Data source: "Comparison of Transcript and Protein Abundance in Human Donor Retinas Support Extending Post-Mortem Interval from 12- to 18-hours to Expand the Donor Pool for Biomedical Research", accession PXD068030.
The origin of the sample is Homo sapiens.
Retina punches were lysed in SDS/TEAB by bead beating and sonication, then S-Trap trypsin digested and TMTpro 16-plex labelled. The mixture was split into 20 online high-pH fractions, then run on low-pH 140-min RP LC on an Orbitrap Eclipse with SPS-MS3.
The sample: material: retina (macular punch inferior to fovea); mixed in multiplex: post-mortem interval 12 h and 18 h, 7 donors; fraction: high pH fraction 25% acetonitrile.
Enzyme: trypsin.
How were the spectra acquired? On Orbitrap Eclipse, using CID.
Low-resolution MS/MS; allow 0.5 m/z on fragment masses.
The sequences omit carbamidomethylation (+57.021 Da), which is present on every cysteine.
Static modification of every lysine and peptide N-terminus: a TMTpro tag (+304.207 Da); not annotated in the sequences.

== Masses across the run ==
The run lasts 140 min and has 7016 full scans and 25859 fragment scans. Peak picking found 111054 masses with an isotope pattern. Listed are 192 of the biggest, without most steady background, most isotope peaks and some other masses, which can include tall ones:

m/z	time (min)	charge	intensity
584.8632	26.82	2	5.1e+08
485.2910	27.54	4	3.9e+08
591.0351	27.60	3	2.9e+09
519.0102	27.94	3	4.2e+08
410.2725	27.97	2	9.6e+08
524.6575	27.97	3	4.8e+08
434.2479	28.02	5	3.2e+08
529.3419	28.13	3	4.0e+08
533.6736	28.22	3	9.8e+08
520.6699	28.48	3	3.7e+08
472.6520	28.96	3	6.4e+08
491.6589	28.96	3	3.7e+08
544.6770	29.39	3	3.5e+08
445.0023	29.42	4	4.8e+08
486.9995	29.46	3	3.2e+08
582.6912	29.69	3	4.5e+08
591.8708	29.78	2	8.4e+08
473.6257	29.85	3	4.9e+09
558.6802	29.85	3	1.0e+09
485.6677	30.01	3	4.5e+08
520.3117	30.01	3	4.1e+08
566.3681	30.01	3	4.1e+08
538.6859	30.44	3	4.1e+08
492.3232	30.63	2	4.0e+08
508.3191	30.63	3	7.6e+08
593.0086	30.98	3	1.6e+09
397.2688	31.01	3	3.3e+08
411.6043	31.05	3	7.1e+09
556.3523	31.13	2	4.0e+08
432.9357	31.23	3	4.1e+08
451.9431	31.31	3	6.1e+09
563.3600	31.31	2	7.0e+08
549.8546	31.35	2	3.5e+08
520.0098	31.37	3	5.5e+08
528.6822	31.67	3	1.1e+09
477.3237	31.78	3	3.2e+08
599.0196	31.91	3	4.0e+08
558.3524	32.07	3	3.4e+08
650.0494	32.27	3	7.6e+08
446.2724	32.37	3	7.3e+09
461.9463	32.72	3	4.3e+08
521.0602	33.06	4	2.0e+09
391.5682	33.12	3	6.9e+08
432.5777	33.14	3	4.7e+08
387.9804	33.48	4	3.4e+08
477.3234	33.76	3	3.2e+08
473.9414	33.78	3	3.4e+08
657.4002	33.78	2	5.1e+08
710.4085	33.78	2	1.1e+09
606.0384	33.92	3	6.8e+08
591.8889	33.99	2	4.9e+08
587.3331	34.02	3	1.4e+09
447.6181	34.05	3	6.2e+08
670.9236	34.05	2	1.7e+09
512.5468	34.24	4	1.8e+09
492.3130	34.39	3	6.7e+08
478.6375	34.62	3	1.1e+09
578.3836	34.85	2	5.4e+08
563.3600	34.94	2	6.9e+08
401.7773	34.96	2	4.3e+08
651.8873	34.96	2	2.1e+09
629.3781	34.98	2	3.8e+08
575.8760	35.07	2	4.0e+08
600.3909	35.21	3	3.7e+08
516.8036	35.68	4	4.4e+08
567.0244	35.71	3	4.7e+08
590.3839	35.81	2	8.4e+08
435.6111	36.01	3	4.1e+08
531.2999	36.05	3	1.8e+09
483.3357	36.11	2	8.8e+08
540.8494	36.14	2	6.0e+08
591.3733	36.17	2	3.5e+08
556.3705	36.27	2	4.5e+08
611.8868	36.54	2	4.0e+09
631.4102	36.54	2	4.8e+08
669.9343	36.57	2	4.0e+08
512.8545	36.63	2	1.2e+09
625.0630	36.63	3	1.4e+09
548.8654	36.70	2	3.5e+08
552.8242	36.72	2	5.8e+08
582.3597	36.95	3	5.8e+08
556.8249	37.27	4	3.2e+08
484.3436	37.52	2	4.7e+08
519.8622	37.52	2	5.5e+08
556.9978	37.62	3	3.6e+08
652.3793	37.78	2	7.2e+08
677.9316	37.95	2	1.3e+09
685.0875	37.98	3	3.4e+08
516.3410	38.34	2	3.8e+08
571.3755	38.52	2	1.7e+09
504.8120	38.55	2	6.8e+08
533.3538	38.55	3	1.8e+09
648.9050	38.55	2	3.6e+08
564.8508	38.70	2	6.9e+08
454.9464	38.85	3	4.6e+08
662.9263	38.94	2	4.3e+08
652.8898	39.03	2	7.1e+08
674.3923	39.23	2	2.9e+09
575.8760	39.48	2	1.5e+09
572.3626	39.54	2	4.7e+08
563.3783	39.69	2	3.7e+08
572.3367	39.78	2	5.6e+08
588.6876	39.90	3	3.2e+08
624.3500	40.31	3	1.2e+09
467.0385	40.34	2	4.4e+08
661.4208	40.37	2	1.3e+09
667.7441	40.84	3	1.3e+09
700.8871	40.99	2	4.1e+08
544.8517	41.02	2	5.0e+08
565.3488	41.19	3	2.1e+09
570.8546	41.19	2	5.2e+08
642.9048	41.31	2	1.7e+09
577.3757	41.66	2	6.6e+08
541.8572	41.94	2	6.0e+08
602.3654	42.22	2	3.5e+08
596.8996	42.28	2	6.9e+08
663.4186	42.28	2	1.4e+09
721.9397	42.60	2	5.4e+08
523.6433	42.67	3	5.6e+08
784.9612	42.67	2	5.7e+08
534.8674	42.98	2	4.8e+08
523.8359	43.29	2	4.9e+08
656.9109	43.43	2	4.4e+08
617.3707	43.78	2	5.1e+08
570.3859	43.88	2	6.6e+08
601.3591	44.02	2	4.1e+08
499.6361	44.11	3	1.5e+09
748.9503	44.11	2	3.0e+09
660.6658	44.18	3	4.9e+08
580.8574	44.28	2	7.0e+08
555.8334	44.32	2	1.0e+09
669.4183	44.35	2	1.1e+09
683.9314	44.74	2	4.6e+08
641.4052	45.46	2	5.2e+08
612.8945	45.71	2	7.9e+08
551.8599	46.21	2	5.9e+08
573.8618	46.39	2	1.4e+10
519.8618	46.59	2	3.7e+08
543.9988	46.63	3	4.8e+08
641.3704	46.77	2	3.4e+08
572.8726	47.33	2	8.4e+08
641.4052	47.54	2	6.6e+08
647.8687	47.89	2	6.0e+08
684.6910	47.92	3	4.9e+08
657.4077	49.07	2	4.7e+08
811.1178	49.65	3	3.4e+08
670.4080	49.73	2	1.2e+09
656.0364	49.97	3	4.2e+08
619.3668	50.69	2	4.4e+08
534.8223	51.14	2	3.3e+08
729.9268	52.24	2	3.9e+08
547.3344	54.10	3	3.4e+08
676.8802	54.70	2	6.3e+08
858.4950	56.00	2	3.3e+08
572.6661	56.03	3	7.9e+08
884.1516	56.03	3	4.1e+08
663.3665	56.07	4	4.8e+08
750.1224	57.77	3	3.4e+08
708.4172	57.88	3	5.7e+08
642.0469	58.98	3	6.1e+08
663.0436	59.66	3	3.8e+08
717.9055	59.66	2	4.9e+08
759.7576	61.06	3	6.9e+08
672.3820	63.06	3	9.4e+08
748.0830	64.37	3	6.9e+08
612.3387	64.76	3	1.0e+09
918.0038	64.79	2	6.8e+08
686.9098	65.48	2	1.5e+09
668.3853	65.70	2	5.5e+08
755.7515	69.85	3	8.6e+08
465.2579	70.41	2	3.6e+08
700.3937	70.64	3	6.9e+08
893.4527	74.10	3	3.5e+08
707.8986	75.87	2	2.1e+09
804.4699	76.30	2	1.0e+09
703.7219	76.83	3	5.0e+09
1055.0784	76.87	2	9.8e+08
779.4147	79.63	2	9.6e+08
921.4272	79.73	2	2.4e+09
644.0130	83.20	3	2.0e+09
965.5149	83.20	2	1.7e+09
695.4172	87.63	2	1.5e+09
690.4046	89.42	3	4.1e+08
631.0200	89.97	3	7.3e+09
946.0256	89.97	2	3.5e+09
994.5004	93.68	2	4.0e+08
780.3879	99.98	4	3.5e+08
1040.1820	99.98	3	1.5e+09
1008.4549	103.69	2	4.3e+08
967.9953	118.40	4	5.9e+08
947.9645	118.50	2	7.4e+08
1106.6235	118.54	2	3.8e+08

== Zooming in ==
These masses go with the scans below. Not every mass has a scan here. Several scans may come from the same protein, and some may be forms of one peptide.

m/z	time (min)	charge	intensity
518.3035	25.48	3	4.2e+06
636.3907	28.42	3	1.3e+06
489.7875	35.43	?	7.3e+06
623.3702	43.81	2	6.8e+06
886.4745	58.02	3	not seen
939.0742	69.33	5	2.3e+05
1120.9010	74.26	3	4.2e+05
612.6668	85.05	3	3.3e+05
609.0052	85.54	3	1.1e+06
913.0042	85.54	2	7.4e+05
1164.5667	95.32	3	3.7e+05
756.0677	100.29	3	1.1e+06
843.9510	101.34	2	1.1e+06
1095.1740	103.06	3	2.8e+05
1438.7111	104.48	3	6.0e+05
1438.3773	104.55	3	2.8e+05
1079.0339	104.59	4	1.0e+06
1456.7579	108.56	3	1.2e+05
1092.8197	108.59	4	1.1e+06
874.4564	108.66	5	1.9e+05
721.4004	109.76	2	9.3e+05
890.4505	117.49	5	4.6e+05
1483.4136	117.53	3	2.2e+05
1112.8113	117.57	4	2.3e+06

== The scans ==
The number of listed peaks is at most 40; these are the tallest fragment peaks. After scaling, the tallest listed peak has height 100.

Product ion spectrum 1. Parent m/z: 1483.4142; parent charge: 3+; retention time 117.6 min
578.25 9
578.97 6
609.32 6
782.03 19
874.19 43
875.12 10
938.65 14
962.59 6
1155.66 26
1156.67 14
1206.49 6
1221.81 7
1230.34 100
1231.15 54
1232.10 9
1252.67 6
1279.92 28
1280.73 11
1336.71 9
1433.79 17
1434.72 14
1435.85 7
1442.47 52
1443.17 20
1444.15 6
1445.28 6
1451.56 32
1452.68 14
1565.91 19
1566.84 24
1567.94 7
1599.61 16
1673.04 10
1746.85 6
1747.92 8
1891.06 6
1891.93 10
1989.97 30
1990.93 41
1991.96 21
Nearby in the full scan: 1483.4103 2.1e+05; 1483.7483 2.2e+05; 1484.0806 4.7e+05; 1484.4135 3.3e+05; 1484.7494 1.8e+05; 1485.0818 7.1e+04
Fragment matches:
- 609.32: y(3) +SAK
- 1155.66: y(9)
- 578.25: y(9)²⁺
- 1336.71: y(10) +T[+79.9663]
- 782.03: y(12)²⁺ +PE
- 1746.85: y(14) +PS
- 874.19: y(14)²⁺
- 938.65: y(15)²⁺ +E
- 1279.92: y(21)²⁺
- 1442.47: y(24)²⁺ +PDL
- 1599.61: y(27)²⁺ +SLN
- 1673.04: y(28)²⁺ +F
- 1451.56: b(10)
- 1565.91: b(11) +N
- 1989.97: b(15)
- 1230.34: y(20)²⁺ or b(19)²⁺
- 1433.79: b(10)-H2O or y(24)-NH3²⁺
- 1156.67: y(9) isotope
- 1452.68: b(10) isotope
- 1747.92: y(14) isotope
Best match: EIDLESIFSLNPDLVPDEEIEPSPET[+79.9663]PPPPASSAK [high]

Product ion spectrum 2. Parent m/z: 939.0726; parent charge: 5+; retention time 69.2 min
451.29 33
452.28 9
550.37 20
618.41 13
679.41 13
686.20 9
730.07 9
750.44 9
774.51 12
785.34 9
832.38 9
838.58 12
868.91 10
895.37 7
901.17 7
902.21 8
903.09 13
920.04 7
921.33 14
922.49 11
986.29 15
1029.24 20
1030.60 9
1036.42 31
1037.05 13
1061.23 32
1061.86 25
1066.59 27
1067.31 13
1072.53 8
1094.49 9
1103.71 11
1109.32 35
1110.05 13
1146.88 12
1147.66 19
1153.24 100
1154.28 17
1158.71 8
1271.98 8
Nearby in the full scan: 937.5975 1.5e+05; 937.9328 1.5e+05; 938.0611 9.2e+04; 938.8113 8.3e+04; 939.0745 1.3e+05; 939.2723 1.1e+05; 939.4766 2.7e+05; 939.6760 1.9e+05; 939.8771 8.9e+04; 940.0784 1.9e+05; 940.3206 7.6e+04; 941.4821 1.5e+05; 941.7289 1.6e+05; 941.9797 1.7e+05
Fragment matches:
- 451.29: y(1) +K
- 550.37: y(2) +V
- 679.41: y(3) +E
- 750.44: y(4) +A
- 618.41: y(8)²⁺
- 774.51: b(11)²⁺
- 838.58: b(12)²⁺ +Q
- 1030.60: b(15)²⁺ +QQQ
- 1094.49: b(16)²⁺ +Q
- 1147.66: a(7)
- 452.28: y(1) isotope
Best match: TQHEEFVTSLAQQQQQQQQQQQQLQMPQMEAEVK [high]

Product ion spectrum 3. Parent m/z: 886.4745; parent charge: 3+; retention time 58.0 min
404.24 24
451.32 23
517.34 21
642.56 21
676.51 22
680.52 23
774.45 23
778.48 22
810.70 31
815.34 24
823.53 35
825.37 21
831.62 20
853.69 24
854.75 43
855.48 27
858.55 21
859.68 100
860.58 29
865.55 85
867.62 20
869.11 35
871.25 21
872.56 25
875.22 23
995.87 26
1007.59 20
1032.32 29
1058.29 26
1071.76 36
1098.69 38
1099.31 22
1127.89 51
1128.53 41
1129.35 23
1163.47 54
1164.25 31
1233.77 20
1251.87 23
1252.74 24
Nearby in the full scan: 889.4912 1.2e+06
Fragment matches:
- 404.24: y(4)
- 517.34: y(5) +L
- 451.32: y(8)²⁺ +QQQ
- 858.55: y(15)²⁺
- 815.34: b(12)²⁺
- 1127.89: b(17)²⁺
- 1163.47: b(18)²⁺ +A
- 676.51: b(10)-H2O²⁺ or y(18)³⁺
Best match: QPTPVN[+0.9840]IRASMQQQQQLASAR [very low]; else QPTPVNIRASMQQQQQ[+0.9840]LASAR [very low]; else QPTPVNIRASMQQQQ[+0.9840]QLASAR [very low]

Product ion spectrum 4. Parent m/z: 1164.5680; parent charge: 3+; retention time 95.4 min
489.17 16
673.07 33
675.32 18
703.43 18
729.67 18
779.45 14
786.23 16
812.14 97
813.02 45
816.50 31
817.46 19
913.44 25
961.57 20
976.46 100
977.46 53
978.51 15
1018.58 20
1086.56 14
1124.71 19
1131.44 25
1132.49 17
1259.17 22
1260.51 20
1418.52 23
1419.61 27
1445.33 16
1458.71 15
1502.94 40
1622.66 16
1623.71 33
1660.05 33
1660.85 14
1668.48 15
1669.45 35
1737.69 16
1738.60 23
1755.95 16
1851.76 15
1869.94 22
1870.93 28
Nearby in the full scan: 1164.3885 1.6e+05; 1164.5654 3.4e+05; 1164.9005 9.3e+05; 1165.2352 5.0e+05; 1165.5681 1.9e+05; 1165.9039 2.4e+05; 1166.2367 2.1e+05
Fragment matches:
- 489.17: y(4)
- 675.32: y(6) +AD
- 913.44: y(8) +TH
- 1131.44: y(10) +SM
- 1260.51: y(11) +E
- 1418.52: y(13) +GT
- 1622.66: y(15) +GF
- 812.14: y(15)²⁺
- 1737.69: y(16) +D
- 961.57: y(18)²⁺ +AI
- 703.43: b(5)
- 816.50: b(6) +L
- 976.46: b(7) +C
- 1869.94: b(16)
- 673.07: b(11)²⁺ or y(19)-H2O³⁺
- 817.46: b(6) isotope
- 977.46: b(7) isotope
- 1132.49: y(10) isotope
- 1870.93: b(16) isotope
Best match: AAAANLCPGDVILAIDGFGTESMTHADAQDR [high]

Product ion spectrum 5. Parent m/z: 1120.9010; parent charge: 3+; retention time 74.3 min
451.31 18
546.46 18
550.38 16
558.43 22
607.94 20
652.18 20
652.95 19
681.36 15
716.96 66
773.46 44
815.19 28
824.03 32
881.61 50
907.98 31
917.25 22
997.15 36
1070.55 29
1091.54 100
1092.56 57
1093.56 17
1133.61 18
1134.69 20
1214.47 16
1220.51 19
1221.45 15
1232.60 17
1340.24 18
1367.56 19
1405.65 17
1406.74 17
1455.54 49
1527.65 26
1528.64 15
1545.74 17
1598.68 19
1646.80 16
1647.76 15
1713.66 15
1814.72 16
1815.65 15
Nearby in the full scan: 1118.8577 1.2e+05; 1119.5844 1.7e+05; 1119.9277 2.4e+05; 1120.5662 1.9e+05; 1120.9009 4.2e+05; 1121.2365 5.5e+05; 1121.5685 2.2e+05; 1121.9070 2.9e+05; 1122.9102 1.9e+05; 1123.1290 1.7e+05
Fragment matches: no assignments
Best match: not identified

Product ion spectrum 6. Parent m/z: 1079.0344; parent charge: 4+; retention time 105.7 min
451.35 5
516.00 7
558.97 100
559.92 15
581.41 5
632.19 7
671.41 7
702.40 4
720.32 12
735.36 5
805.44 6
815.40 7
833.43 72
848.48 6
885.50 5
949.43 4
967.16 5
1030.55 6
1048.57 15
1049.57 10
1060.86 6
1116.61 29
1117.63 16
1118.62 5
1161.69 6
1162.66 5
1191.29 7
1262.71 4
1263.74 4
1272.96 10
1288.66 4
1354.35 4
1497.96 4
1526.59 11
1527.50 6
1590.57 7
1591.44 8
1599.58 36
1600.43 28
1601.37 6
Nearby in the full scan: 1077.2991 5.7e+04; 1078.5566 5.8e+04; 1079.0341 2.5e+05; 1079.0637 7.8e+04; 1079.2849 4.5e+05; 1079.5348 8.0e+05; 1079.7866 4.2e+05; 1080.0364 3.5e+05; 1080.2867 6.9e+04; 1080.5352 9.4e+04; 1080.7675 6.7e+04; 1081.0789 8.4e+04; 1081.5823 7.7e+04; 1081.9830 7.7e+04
Fragment matches:
- 451.35: y(1) +K
- 1116.61: y(8)
- 558.97: y(8)²⁺
- 1191.29: y(20)²⁺
- 1272.96: y(21)²⁺ +Y
- 1354.35: y(22)²⁺ +Y
- 1497.96: y(25)²⁺ +N[+0.9840]GD
- 1526.59: y(26)²⁺ +G
- 735.36: b(4)
- 949.43: b(6) +IT
- 1048.57: b(7) +V
- 1161.69: b(8) +L
- 1262.71: b(9) +T
- 1599.58: b(27)²⁺
- 1263.74: y(21)-H2O²⁺
- 1030.55: b(7)-H2O
- 1049.57: b(7) isotope
- 1117.63: y(8) isotope
- 1162.66: b(8) isotope
Best match: DDSIITVLTGN[+0.9840]GDYYSSGNDLTNFTDIPPGGVEEK [moderate]

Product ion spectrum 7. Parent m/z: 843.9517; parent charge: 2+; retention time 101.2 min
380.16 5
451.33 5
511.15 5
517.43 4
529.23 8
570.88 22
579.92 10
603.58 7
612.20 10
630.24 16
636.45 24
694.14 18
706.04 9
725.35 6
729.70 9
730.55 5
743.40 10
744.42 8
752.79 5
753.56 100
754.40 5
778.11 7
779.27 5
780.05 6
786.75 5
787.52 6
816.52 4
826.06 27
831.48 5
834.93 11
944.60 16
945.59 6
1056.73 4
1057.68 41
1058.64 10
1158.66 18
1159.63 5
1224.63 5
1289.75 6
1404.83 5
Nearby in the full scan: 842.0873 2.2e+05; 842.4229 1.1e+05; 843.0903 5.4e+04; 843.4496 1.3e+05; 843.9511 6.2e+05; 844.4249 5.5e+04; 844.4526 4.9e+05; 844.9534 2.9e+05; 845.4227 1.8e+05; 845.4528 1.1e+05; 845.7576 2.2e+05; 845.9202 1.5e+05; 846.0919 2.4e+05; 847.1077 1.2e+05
Fragment matches:
- 529.23: y(4)
- 630.24: y(5) +T
- 517.43: b(2) +LV
- 831.48: b(5) +DQA
- 944.60: b(6) +L
- 1057.68: b(7) +L
- 1158.66: b(8) +T
- 1289.75: b(9) +M
- 1404.83: b(10) +D
- 380.16: y(3)-H2O
- 511.15: y(4)-H2O
- 612.20: y(5)-H2O
- 725.35: y(6)-H2O
- 743.40: b(4)-NH3 or y(6)
- 834.93: prec-H2O²⁺
- 945.59: b(6) isotope
- 1058.64: b(7) isotope
- 1159.63: b(8) isotope
Best match: LVDQALLTMDTY [very high]

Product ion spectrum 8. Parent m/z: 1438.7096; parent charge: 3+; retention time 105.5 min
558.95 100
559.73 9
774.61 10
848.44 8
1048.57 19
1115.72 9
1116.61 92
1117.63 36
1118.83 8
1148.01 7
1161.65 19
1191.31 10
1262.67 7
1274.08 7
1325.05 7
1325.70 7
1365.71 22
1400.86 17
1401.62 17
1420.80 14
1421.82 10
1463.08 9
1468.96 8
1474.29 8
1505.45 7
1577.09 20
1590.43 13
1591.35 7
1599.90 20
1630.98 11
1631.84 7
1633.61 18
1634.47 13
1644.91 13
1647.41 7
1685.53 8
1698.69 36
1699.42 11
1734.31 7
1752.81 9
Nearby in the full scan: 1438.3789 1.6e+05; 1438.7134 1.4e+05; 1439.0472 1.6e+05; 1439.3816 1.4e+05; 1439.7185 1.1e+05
Fragment matches:
- 1116.61: y(8)
- 558.95: y(8)²⁺
- 1148.01: y(19)²⁺
- 1191.31: y(20)²⁺ +S
- 1577.09: y(27)²⁺
- 1633.61: y(28)²⁺ +L
- 1048.57: b(7)
- 1161.65: b(8) +L
- 1262.67: b(9) +T
- 1752.81: b(14)-NH3
- 1590.43: b(27)-H2O²⁺
- 1117.63: y(8) isotope
Best match: DDSIITVLTGN[+0.9840]GDYYSSGNDLTNFTDIPPGGVEEK as its M+1 isotope [very low]; else DDSIITVLTGNGDYYSSGNDLTN[+0.9840]FTDIPPGGVEEK as its M+1 isotope [very low]; else DDSIITVLTGNGDYYSSGN[+0.9840]DLTNFTDIPPGGVEEK as its M+1 isotope [very low]

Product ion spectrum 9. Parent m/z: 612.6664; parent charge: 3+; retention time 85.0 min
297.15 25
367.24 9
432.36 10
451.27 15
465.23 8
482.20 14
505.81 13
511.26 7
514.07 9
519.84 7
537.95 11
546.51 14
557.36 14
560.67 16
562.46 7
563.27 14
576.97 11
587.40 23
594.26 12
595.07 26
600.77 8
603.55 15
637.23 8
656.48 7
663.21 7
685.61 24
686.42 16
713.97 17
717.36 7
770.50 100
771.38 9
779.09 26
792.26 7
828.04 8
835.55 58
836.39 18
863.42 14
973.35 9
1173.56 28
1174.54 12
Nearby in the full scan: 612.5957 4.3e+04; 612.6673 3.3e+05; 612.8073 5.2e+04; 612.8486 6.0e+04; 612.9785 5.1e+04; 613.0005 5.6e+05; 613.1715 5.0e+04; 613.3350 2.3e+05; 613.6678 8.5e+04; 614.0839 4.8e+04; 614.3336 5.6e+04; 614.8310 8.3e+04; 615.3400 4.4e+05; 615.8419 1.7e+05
Fragment matches:
- 297.15: y(2) +DY
- 663.21: y(6)
- 973.35: y(9) +PNV
- 863.42: b(5)
- 432.36: b(5)²⁺
- 537.95: b(7)²⁺ +PN
- 1173.56: b(8) +V
- 587.40: b(8)²⁺
- 685.61: b(10)²⁺ +PV
- 713.97: b(11)²⁺ +G
- 770.50: b(12)²⁺ +I
- 828.04: b(13)²⁺ +D
- 717.36: b(4)-H2O
- 835.55: a(5)
- 1174.54: b(8) isotope
Best match: IGPYQPNVPVGIDY [low]

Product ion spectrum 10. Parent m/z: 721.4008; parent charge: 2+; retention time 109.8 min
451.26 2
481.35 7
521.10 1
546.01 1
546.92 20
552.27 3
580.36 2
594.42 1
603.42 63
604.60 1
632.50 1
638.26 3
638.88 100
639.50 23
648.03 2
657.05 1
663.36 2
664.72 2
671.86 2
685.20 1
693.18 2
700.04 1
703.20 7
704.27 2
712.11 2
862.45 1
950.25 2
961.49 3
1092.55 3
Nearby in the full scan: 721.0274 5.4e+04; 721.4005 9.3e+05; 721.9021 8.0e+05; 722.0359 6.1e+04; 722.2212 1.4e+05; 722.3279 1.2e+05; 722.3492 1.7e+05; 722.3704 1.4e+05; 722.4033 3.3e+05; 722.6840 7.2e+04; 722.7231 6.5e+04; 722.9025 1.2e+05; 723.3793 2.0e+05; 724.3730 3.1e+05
Fragment matches:
- 481.35: y(4)
- 961.49: b(6)
- 1092.55: b(7) +M
Best match: TLLEAEMLAF [high]

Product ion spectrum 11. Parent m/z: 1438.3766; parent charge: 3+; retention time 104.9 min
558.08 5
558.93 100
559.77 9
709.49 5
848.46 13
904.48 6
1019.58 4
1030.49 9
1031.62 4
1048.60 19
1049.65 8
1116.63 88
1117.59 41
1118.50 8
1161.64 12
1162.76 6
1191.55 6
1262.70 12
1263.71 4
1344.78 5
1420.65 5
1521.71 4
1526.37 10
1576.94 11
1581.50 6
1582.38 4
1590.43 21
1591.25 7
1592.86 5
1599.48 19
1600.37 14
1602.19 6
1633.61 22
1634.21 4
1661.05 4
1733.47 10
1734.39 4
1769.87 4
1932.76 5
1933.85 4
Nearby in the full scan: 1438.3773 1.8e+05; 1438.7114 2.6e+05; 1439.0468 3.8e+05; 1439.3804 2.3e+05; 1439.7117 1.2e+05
Fragment matches:
- 709.49: y(3) +EEK
- 1019.58: y(7)
- 1116.63: y(8) +P
- 558.93: y(8)²⁺
- 1344.78: y(10) +DI
- 1592.86: y(12) +FT
- 1191.55: y(20)²⁺
- 1526.37: y(26)²⁺
- 1576.94: y(27)²⁺ +T
- 1633.61: y(28)²⁺ +L
- 1733.47: y(30)²⁺ +TV
- 848.46: b(5)
- 1048.60: b(7) +TV
- 1161.64: b(8) +L
- 1262.70: b(9) +T
- 1769.87: b(14)
- 1599.48: b(27)²⁺
- 1030.49: b(7)-H2O
- 1590.43: b(27)-H2O²⁺
- 1031.62: b(7)-H2O isotope
- 1049.65: b(7) isotope
- 1117.59: y(8) isotope
- 1162.76: b(8) isotope
Best match: DDSIITVLTGN[+0.9840]GDYYSSGNDLTNFTDIPPGGVEEK [moderate]; else DDSIITVLTGNGDYYSSGN[+0.9840]DLTNFTDIPPGGVEEK [very low]

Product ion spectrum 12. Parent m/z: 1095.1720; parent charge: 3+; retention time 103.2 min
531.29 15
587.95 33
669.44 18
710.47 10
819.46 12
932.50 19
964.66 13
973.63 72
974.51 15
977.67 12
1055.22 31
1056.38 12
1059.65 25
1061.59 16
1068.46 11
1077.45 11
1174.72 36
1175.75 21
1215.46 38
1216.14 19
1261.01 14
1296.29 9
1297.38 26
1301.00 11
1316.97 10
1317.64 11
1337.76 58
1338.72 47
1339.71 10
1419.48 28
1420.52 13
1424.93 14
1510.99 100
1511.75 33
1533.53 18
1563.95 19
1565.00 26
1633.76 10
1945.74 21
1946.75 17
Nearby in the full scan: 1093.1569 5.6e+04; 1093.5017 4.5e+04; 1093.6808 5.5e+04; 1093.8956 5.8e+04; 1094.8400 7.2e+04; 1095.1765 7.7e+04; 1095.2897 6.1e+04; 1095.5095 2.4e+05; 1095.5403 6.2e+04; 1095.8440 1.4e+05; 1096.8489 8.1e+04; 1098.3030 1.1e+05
Fragment matches:
- 1533.53: y(11)
- 932.50: b(6)
- 1061.59: b(7) +E
- 531.29: b(7)²⁺
- 1077.45: b(17)²⁺
- 1337.76: b(21)²⁺
- 1068.46: b(17)-H2O²⁺
Best match: LETRAGEEDEGEEDSDSDYEISAK as its M+1 isotope [very low]; else NISFCGCHPRNSCEAPQGAAFQWER [very low]

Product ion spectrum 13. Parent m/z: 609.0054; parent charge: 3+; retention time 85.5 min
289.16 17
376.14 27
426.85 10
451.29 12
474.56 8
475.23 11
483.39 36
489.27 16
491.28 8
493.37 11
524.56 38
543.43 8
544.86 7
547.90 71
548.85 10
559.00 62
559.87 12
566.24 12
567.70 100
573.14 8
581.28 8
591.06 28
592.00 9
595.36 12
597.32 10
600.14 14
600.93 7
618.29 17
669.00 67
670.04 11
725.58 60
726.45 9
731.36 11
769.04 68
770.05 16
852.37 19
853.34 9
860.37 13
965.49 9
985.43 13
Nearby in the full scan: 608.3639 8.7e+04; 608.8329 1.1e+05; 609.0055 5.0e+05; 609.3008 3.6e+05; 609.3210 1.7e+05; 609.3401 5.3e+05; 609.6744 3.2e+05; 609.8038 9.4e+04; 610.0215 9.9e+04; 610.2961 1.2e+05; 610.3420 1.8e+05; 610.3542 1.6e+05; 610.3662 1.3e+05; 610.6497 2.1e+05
Fragment matches:
- 289.16: y(2) +NR
- 376.14: y(3) +S
- 489.27: y(4) +L
- 618.29: y(5) +E
- 731.36: y(6) +L
- 860.37: y(7) +E
- 581.28: b(2) +FE
- 852.37: b(5) +TGL
- 426.85: b(5)²⁺
- 965.49: b(6) +I
- 483.39: b(6)²⁺
- 547.90: b(7)²⁺ +E
- 669.00: b(9)²⁺ +LE
- 725.58: b(10)²⁺ +L
- 769.04: b(11)²⁺ +S
- 595.36: b(8)-H2O²⁺
- 853.34: b(5) isotope
Best match: FETGLIELELSNR [high]

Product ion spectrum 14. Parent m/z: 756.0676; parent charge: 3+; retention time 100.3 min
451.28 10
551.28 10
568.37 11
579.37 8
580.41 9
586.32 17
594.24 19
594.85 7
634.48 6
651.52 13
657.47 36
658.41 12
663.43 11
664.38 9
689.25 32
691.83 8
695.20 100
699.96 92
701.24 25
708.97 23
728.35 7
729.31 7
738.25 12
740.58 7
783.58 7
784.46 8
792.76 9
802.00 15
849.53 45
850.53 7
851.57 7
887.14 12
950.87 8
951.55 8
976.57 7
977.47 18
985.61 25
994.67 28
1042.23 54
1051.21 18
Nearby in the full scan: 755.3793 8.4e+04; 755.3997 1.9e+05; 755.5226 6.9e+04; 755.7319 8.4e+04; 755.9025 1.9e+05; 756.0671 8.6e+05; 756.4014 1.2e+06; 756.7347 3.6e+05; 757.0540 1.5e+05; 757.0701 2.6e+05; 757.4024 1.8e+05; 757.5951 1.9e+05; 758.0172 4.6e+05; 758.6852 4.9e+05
Fragment matches:
- 551.28: y(5)
- 951.55: y(9)
- 977.47: b(6)
- 708.97: b(10)²⁺
- 802.00: b(12)²⁺ +VS
- 887.14: b(14)²⁺ +LG
- 950.87: b(15)²⁺ +Q
- 994.67: b(16)²⁺ +S
- 1051.21: b(17)²⁺ +L
- 699.96: b(10)-H2O²⁺
- 849.53: b(13)-H2O²⁺
- 985.61: b(16)-H2O²⁺
- 1042.23: b(17)-H2O²⁺
Best match: SENLDNPIQTVSLGQSLF [high]

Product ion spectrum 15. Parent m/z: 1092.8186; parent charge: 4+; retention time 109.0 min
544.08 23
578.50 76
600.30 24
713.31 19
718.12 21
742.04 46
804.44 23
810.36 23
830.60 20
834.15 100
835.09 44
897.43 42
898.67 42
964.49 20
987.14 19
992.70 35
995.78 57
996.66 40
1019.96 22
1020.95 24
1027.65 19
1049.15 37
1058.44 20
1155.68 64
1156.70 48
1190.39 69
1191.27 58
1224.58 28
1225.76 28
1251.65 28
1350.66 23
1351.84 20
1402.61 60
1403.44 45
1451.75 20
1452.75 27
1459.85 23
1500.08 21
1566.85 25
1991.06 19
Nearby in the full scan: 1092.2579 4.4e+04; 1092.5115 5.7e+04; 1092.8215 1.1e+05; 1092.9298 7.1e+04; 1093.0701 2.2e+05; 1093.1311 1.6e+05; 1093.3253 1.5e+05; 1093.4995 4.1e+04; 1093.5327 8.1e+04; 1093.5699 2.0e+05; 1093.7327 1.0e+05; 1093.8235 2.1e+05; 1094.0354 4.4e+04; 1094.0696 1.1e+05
Against scan 1, this peptide measures about 79.98 Da lighter. The peaks in common include scan 1's b(10), y(9) and y(9)²⁺. Shifted by that mass, divided by the ion's charge: that scan's y(12)²⁺ to 742.04, y(14)²⁺ to 834.15, y(24)²⁺ to 1402.61.
Fragment matches:
- 1058.44: y(8)
- 1155.68: y(9) +P
- 578.50: y(9)²⁺
- 742.04: y(12)²⁺ +PET
- 834.15: y(14)²⁺ +PS
- 1019.96: y(17)²⁺ +EIE
- 1190.39: y(20)²⁺ +PDE
- 1402.61: y(24)²⁺
- 1251.65: b(8)
- 1451.75: b(10) +SL
- 995.78: b(15)²⁺
- 1156.70: y(9) isotope
Best match: EIDLESIFSLNPDLVPDEEIEPSPETPPPPASSAK [high]

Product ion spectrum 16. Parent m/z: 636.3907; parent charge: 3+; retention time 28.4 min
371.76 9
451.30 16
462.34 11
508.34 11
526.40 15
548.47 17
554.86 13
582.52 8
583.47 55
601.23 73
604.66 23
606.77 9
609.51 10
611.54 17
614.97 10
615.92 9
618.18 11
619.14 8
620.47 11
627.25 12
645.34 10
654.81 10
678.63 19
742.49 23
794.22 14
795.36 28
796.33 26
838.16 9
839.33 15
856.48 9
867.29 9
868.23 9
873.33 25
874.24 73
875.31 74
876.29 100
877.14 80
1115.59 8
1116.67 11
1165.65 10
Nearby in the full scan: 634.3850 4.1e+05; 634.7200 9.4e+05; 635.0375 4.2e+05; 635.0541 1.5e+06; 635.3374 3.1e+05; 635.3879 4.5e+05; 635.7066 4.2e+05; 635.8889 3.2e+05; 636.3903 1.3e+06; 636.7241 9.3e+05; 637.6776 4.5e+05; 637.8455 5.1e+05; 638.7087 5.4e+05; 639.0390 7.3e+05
Fragment matches:
- 451.30: y(1) +K
- 548.47: y(2) +P
- 645.34: y(3) +P
- 742.49: y(4) +P
- 371.76: y(4)²⁺
- 856.48: y(6) +GG
- 462.34: b(3)²⁺ +KGE
- 526.40: b(4)²⁺ +Q
- 554.86: b(5)²⁺ +G
- 1165.65: b(6) +G
- 583.47: b(6)²⁺
Best match: KGEQGGPPPK [very high]

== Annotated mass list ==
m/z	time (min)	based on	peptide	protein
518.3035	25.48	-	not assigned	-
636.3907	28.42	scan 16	KGEQGGPPPK	EIF2B4
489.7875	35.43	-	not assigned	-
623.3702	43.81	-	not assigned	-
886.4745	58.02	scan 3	QPTPVN[+0.9840]IRASMQQQQQLASAR (only a guess)	CHTOP, if the peptide is right
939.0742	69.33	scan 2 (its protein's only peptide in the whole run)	TQHEEFVTSLAQQQQQQQQQQQQLQMPQMEAEVK	CHERP (rests on one peptide)
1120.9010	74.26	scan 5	not assigned	-
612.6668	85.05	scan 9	IGPYQPNVPVGIDY (uncertain)	MATR3, if the peptide is right
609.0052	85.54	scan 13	FETGLIELELSNR	BLTP1
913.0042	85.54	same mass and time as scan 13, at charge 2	FETGLIELELSNR	BLTP1
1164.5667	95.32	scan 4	AAAANLCPGDVILAIDGFGTESMTHADAQDR	PDLIM3
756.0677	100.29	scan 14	SENLDNPIQTVSLGQSLF	NOMO1 (or a close relative)
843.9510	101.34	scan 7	LVDQALLTMDTY	BIN1
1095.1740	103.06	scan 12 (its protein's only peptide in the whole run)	LETRAGEEDEGEEDSDSDYEISAK as its M+1 isotope (only a guess)	NBAS, if the peptide is right (rests on one peptide)
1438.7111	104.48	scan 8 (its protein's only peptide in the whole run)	DDSIITVLTGN[+0.9840]GDYYSSGNDLTNFTDIPPGGVEEK as its M+1 isotope (only a guess)	ECI2, if the peptide is right (rests on one peptide)
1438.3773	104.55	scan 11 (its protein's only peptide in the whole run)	DDSIITVLTGN[+0.9840]GDYYSSGNDLTNFTDIPPGGVEEK (uncertain)	ECI2, if the peptide is right (rests on one peptide)
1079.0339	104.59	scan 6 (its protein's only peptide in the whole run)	DDSIITVLTGN[+0.9840]GDYYSSGNDLTNFTDIPPGGVEEK (uncertain)	ECI2, if the peptide is right (rests on one peptide)
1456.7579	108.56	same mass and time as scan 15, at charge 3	EIDLESIFSLNPDLVPDEEIEPSPETPPPPASSAK	KIF2A
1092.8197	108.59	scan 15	EIDLESIFSLNPDLVPDEEIEPSPETPPPPASSAK	KIF2A
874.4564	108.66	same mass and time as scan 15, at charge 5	EIDLESIFSLNPDLVPDEEIEPSPETPPPPASSAK	KIF2A
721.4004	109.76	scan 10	TLLEAEMLAF	BLTP1
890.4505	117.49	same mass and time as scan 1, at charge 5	EIDLESIFSLNPDLVPDEEIEPSPET[+79.9663]PPPPASSAK	KIF2A
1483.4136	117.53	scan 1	EIDLESIFSLNPDLVPDEEIEPSPET[+79.9663]PPPPASSAK	KIF2A
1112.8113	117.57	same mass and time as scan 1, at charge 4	EIDLESIFSLNPDLVPDEEIEPSPET[+79.9663]PPPPASSAK	KIF2A

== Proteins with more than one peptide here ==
- Scans 10 and 13: 2 peptides of Bridge-like lipid transfer protein family member 1 (BLTP1, Q2LD37). These scans cover residues 452-461 and 3178-3190 of its 5005 residues.